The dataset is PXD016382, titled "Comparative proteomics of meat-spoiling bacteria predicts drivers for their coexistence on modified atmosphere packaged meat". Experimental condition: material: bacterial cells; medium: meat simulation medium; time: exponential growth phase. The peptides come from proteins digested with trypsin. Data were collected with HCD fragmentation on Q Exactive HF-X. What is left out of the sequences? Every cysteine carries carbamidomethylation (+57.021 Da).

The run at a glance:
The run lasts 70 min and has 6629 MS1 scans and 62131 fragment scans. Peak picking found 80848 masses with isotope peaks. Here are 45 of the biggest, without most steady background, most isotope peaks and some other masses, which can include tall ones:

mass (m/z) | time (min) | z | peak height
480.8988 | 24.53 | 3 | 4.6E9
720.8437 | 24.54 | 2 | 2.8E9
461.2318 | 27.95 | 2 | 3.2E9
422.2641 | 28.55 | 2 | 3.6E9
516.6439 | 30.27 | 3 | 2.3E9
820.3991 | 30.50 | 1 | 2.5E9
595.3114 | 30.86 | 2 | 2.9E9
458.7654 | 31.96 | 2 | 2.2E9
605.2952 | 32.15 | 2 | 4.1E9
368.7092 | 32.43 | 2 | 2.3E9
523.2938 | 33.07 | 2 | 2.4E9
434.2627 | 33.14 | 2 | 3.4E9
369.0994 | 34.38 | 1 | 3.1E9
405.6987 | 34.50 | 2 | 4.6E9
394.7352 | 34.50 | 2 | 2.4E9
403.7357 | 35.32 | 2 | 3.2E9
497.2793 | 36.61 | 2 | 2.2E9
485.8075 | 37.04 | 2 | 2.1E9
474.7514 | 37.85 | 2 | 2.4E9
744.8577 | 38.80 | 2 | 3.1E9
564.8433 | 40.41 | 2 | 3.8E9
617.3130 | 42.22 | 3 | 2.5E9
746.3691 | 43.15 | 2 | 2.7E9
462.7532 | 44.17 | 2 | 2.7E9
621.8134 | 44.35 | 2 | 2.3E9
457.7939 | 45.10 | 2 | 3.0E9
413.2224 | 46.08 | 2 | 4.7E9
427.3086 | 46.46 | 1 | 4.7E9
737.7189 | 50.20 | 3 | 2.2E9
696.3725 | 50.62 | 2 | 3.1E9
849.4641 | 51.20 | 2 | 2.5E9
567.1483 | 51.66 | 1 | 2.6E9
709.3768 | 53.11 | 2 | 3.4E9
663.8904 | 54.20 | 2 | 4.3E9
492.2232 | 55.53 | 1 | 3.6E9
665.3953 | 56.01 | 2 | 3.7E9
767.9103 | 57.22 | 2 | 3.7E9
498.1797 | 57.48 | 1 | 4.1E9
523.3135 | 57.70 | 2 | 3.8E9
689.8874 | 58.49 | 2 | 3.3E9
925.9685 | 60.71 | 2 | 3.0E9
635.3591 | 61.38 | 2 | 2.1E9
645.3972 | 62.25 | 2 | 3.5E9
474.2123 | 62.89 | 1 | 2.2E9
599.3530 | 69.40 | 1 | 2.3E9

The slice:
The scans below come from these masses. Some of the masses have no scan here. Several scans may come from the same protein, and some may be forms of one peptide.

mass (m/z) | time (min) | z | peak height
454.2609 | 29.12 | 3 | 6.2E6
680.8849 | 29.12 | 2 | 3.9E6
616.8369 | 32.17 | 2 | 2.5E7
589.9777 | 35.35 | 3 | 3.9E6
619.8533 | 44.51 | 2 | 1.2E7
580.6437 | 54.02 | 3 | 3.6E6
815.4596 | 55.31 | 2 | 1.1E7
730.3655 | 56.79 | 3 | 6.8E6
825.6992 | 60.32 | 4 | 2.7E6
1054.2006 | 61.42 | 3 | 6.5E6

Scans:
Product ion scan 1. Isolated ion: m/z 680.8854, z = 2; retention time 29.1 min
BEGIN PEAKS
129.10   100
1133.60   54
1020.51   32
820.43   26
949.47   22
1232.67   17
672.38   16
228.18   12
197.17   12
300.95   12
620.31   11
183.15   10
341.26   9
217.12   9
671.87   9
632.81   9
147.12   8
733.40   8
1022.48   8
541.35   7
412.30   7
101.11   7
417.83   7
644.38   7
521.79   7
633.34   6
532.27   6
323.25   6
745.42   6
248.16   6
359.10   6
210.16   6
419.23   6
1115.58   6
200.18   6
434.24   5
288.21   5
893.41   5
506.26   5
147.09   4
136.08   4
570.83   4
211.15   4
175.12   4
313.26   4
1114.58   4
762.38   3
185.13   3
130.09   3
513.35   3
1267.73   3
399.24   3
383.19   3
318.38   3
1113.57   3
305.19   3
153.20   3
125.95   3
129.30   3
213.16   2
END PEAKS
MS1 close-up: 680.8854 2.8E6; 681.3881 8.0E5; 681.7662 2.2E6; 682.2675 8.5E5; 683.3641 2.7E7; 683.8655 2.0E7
Peak labels:
147.12 → y1
248.16 → y2
419.23 → y4
506.26 → y5
620.31 → y6
733.40 → y7
820.43 → y8
949.47 → y9
1020.51 → y10
1133.60 → y11
1232.67 → y12
228.18 → b2
341.26 → b3
412.30 → b4
541.35 → b5
129.10 → y1-H2O
130.09 → y1-NH3
1115.58 → y11-H2O
210.16 → b2-H2O
211.15 → b2-NH3
323.25 → b3-H2O
101.11 → a1
200.18 → a2
313.26 → a3
513.35 → a5
671.87 → p-H2O^2+
672.38 → p-NH3^2+
185.13 → int(LA)
213.16 → int(VL)
Best match: KVLAESINSGNTK (prob. 0.99)
From: L,D-transpeptidase family protein (RAK27_03105, A0AAW9JY63)

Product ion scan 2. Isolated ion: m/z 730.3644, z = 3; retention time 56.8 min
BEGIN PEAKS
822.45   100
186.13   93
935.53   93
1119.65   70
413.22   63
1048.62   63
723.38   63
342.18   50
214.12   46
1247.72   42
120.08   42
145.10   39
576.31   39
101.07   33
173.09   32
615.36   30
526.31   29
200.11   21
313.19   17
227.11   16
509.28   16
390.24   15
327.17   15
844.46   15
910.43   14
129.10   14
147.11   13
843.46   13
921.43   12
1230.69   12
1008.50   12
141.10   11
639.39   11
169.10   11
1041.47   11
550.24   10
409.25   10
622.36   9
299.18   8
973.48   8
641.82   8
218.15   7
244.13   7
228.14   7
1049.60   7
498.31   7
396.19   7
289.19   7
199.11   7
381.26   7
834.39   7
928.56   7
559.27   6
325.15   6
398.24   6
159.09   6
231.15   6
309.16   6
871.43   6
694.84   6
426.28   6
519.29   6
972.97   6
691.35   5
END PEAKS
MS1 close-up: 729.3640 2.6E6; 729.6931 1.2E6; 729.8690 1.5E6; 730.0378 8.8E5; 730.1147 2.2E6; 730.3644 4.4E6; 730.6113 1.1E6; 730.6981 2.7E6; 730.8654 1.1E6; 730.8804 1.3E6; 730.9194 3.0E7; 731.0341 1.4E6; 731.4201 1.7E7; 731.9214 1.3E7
Peak labels:
147.11 → y1
910.43 → y8
1041.47 → y9
972.97 → y17^2+
1008.50 → y18^2+
173.09 → b2
244.13 → b3
129.10 → y1-H2O
145.10 → a2
120.08 → imm. F
973.48 → y17^2+ isotope
Best match: TAAGFTIEKEVMGDTFDLDK at M+1 (prob. 0.75)
From: L,D-transpeptidase family protein (RAK27_03105, A0AAW9JY63), if the peptide is right

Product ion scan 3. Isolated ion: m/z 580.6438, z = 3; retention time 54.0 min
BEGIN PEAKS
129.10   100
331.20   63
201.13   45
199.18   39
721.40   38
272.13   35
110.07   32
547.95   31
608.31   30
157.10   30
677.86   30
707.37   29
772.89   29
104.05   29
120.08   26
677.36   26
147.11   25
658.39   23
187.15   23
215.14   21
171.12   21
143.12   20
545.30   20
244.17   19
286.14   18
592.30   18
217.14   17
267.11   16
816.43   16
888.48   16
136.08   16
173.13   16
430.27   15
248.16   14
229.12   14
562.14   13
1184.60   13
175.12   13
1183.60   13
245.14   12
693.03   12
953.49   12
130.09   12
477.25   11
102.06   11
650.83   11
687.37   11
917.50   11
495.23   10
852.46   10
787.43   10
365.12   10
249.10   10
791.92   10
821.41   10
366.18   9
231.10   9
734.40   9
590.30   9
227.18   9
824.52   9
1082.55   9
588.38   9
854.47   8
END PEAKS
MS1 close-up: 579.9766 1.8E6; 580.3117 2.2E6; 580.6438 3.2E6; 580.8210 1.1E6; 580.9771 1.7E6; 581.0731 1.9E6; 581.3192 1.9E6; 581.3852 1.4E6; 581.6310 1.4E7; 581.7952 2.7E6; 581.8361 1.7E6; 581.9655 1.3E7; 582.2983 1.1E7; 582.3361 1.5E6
Peak labels:
147.11 → y1
248.16 → y2
1082.55 → y9
1183.60 → y10
592.30 → y10^2+
677.36 → y12^2+
157.10 → b2
272.13 → b3
130.09 → y1-NH3
129.10 → a2
286.14 → int(DIG)
120.08 → imm. F
677.86 → y12^2+ isotope
1184.60 → y10 isotope
Best match: GVDIGITDDFTKDLTK at M+2 (prob. 0.90)
From: L,D-transpeptidase family protein (RAK27_03105, A0AAW9JY63)

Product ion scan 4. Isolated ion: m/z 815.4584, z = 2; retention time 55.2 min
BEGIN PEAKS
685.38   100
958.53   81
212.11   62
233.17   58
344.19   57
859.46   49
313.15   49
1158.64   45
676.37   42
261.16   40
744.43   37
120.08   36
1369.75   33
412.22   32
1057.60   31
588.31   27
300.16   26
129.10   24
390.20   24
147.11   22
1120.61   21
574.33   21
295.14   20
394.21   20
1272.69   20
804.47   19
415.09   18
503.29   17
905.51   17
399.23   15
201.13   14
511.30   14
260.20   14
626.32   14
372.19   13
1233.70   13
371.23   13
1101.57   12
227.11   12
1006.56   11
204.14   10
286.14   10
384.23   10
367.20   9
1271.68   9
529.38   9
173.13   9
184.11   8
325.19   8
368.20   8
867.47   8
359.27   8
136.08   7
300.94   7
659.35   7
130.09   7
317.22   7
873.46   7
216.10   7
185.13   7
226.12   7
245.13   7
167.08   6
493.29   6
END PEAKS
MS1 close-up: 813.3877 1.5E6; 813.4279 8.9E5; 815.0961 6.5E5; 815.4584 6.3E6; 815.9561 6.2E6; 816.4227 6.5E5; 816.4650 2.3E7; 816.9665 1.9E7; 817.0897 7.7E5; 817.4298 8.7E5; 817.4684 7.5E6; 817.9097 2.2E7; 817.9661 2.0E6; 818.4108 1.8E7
Peak labels:
147.11 → y1
390.20 → y3
503.29 → y4
574.33 → y5
744.43 → y7
859.46 → y8
958.53 → y9
1057.60 → y10
1272.69 → y12
685.38 → y13^2+
261.16 → b2
1369.75 → b13
129.10 → y1-H2O
130.09 → y1-NH3
372.19 → y3-H2O
676.37 → y13-H2O^2+
233.17 → a2
173.13 → int(TV-CO)
184.11 → int(PN-CO)
185.13 → int(LA)
201.13 → int(TV)
212.11 → int(PN)
216.10 → int(NT)
286.14 → int(DGL)
295.14 → int(PNT-H2O)
313.15 → int(PNT)
325.19 → int(LPN)
412.22 → int(PNTV)
511.30 → int(PNTVV)
626.32 → int(PNTVVD)
120.08 → imm. F
Best match: FLPNTVVDGLAIENK (prob. 0.99)
From: L,D-transpeptidase family protein (RAK27_03105, A0AAW9JY63)
Probably co-isolated: RVDLPYEIDGIVIK [z=2] - y2 260.20, y3 359.27, y5 529.38, b7 873.46, b9 1101.57, b11 1271.68

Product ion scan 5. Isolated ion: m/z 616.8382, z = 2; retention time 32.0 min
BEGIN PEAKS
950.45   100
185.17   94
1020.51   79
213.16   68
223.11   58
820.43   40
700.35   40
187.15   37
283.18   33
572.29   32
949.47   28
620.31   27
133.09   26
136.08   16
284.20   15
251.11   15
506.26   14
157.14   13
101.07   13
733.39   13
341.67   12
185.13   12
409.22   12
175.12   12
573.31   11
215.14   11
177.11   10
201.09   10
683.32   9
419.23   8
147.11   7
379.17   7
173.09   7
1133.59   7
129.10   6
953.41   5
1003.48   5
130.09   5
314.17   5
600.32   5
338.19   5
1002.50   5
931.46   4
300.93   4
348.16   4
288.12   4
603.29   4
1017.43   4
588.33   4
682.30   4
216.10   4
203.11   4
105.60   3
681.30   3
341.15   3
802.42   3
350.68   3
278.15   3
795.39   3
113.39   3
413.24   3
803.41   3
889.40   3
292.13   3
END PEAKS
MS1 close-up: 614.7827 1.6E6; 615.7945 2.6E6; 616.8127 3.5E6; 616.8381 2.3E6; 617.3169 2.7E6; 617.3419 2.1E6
Against scan 1, this peptide measures about 128.09 Da lighter. Shared peaks include that scan's y4, y5, y6, y7, y8, y9, y10 and y11. Moved by the same mass: that scan's b3 to 213.16 (b2 here), b4 to 284.20 (b3 here), b5 to 413.24 (b4 here).
Peak labels:
147.11 → y1
419.23 → y4
506.26 → y5
620.31 → y6
733.39 → y7
820.43 → y8
949.47 → y9
1020.51 → y10
1133.59 → y11
213.16 → b2
284.20 → b3
413.24 → b4
129.10 → y1-H2O
130.09 → y1-NH3
931.46 → y9-H2O
1002.50 → y10-H2O
1003.48 → y10-NH3
185.17 → a2
157.14 → int(LA-CO)
173.09 → int(AE-CO)
185.13 → int(LA)
201.09 → int(AE)
216.10 → int(NT)
288.12 → int(AES)
314.17 → int(LAE)
Best match: VLAESINSGNTK (prob. 0.99)
From: L,D-transpeptidase family protein (RAK27_03105, A0AAW9JY63)

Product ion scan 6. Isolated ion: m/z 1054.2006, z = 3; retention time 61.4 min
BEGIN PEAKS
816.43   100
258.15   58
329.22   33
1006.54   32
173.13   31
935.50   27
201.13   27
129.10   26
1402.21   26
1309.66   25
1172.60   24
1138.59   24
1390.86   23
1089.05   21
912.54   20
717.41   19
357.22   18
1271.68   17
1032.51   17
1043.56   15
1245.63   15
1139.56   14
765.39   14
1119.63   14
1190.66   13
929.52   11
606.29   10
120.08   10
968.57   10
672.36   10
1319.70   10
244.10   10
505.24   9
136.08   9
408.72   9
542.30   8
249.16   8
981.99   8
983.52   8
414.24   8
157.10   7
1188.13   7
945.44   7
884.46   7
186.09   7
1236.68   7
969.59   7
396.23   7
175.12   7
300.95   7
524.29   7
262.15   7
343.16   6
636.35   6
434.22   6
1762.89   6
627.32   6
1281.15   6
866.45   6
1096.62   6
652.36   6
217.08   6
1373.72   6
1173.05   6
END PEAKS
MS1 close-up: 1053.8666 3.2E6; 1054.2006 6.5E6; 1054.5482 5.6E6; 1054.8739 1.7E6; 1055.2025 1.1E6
Peak labels:
175.12 → y1
262.15 → y2
505.24 → y4
606.29 → y5
816.43 → y7
408.72 → y7^2+
929.52 → y8
1043.56 → y9
1172.60 → y10
1271.68 → y11
217.08 → b2
672.36 → b6
765.39 → y13-NH3^2+
981.99 → y17-H2O^2+
343.16 → int(VEN)
357.22 → int(LKD)
120.08 → imm. F
136.08 → imm. Y
Best match: SELKDVTYDQATFDQFVENLPLTNESR at M+1 (prob. 0.55); alternatively SELKDVTYDQ(+0.98)ATFDQFVENLPLTNESR (prob. 0.20); alternatively SELKDVTYDQATFDQ(+0.98)FVENLPLTNESR (prob. 0.15)
From: L,D-transpeptidase family protein (RAK27_03105, A0AAW9JY63)

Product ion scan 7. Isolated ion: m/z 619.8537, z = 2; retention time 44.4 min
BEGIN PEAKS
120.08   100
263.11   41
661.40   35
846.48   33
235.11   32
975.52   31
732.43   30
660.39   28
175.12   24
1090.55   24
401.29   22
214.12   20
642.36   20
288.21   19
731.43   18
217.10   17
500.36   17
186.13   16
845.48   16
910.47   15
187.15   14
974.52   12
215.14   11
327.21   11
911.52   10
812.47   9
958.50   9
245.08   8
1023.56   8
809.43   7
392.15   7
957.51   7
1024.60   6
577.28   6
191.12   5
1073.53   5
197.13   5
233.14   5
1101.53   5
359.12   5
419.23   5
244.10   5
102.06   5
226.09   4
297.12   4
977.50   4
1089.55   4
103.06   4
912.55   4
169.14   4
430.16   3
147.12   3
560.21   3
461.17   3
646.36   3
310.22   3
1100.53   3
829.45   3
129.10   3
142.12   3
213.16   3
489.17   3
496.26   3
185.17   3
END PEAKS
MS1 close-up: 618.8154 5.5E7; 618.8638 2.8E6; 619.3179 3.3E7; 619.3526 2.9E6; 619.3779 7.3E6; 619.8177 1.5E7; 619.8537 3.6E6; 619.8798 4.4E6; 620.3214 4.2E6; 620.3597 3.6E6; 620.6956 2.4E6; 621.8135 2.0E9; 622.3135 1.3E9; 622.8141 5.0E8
Peak labels:
147.12 → y1
419.23 → y4
646.36 → y6
809.43 → y7
910.47 → y8
1023.56 → y9
215.14 → b2
129.10 → y1-H2O
197.13 → b2-H2O
310.22 → b3-H2O
187.15 → a2
Best match: LTITYNISGQK at M+1 (prob. 0.90)
From: L,D-transpeptidase family protein (RAK27_03105, A0AAW9JY63)

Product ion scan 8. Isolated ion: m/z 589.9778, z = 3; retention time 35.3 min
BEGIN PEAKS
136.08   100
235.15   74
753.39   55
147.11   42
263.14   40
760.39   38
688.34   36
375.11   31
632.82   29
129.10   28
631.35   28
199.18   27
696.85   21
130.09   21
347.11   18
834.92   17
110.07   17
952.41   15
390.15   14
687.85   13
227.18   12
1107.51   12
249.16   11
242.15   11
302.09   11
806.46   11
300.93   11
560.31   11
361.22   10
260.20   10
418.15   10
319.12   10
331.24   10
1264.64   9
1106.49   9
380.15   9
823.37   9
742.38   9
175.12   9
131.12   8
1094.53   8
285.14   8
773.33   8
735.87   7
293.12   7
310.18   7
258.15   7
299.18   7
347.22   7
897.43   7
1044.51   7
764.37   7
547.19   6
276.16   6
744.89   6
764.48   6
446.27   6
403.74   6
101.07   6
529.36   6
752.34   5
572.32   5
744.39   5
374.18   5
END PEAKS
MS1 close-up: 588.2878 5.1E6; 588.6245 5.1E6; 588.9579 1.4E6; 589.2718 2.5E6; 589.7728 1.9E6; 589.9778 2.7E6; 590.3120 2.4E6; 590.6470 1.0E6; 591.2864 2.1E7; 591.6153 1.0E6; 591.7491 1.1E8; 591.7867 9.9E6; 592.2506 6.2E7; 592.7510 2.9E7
Peak labels:
147.11 → y1
276.16 → y2
764.37 → y6
1094.53 → y9
1264.64 → y11
632.82 → y11^2+
696.85 → y12^2+
753.39 → y13^2+
834.92 → y14^2+
263.14 → b2
129.10 → y1-H2O
130.09 → y1-NH3
258.15 → y2-H2O
374.18 → y6-NH3^2+
687.85 → y12-H2O^2+
688.34 → y12-NH3^2+
235.15 → a2
242.15 → int(LQ)
293.12 → int(YE)
299.18 → int(LQG)
101.07 → imm. Q
110.07 → imm. H
136.08 → imm. Y
Best match: VYLQGLSDKHSTYEK (prob. 0.99)
From: L,D-transpeptidase family protein (RAK27_03105, A0AAW9JY63)

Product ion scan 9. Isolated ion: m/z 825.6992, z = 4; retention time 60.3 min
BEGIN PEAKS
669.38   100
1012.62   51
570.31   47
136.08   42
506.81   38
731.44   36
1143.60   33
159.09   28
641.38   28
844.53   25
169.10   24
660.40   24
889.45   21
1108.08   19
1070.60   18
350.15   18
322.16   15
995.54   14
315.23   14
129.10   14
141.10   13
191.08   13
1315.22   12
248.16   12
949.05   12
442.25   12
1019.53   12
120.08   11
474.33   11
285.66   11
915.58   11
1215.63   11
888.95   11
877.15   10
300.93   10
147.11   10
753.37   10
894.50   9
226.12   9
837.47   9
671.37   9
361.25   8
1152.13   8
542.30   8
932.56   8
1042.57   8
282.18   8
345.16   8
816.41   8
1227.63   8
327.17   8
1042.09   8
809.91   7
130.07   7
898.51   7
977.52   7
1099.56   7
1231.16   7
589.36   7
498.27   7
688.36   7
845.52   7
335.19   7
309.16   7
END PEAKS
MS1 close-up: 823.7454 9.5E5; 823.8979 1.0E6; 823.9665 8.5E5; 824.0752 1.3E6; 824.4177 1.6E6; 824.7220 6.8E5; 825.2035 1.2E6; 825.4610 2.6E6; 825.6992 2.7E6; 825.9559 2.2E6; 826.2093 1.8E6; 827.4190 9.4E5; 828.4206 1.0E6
Peak labels:
147.11 → y1
248.16 → y2
361.25 → y3
474.33 → y4
589.36 → y5
660.40 → y6
731.44 → y7
844.53 → y8
915.58 → y9
1012.62 → y10
506.81 → y10^2+
898.51 → y17^2+
949.05 → y18^2+
1042.09 → y19^2+
1070.60 → y20^2+
1152.13 → y21^2+
1231.16 → y23^2+
1315.22 → y25^2+
877.15 → y25^3+
442.25 → b4
570.31 → b5
285.66 → b5^2+
669.38 → b6
335.19 → b6^2+
837.47 → b8
894.50 → b9
995.54 → b10
498.27 → b10^2+
1215.63 → b12
1108.08 → b20^2+
1143.60 → b21^2+
1227.63 → b23^2+
129.10 → y1-H2O
977.52 → b10-H2O
1099.56 → b20-NH3^2+
641.38 → a6
141.10 → int(PA-CO)
169.10 → int(PA)
226.12 → int(PAG)
282.18 → int(PAL)
327.17 → int(PAGT)
345.16 → int(GWT)
136.08 → imm. Y
159.09 → imm. W
Best match: RGEVQVPAGTYGWTLQVDKEAPALAADILTK at M+2 (prob. 0.90)
From: L,D-transpeptidase family protein (RAK27_03105, A0AAW9JY63)

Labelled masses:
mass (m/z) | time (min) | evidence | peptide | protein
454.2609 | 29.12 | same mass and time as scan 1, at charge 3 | KVLAESINSGNTK | L,D-transpeptidase family protein (A0AAW9JY63)
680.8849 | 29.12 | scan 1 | KVLAESINSGNTK | L,D-transpeptidase family protein (A0AAW9JY63)
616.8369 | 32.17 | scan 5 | VLAESINSGNTK | L,D-transpeptidase family protein (A0AAW9JY63)
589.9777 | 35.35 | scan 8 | VYLQGLSDKHSTYEK | L,D-transpeptidase family protein (A0AAW9JY63)
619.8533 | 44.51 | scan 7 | LTITYNISGQK at M+1 | L,D-transpeptidase family protein (A0AAW9JY63)
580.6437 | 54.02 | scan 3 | GVDIGITDDFTKDLTK at M+2 | L,D-transpeptidase family protein (A0AAW9JY63)
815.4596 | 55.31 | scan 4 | FLPNTVVDGLAIENK | L,D-transpeptidase family protein (A0AAW9JY63)
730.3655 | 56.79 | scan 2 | TAAGFTIEKEVMGDTFDLDK at M+1 (uncertain) | L,D-transpeptidase family protein (A0AAW9JY63), if the peptide is right
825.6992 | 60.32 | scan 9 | RGEVQVPAGTYGWTLQVDKEAPALAADILTK at M+2 | L,D-transpeptidase family protein (A0AAW9JY63)
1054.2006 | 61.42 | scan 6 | SELKDVTYDQATFDQFVENLPLTNESR at M+1 (uncertain) | L,D-transpeptidase family protein (A0AAW9JY63)

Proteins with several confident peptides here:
- Scans 1, 3, 4, 5, 6, 7, 8 and 9: 8 peptides of L,D-transpeptidase family protein (RAK27_03105, A0AAW9JY63). These scans cover residues 33-47, 79-94, 116-142, 175-187, 219-229, 258-272 and 281-311 of its 451 residues. Scan 2 may belong here too.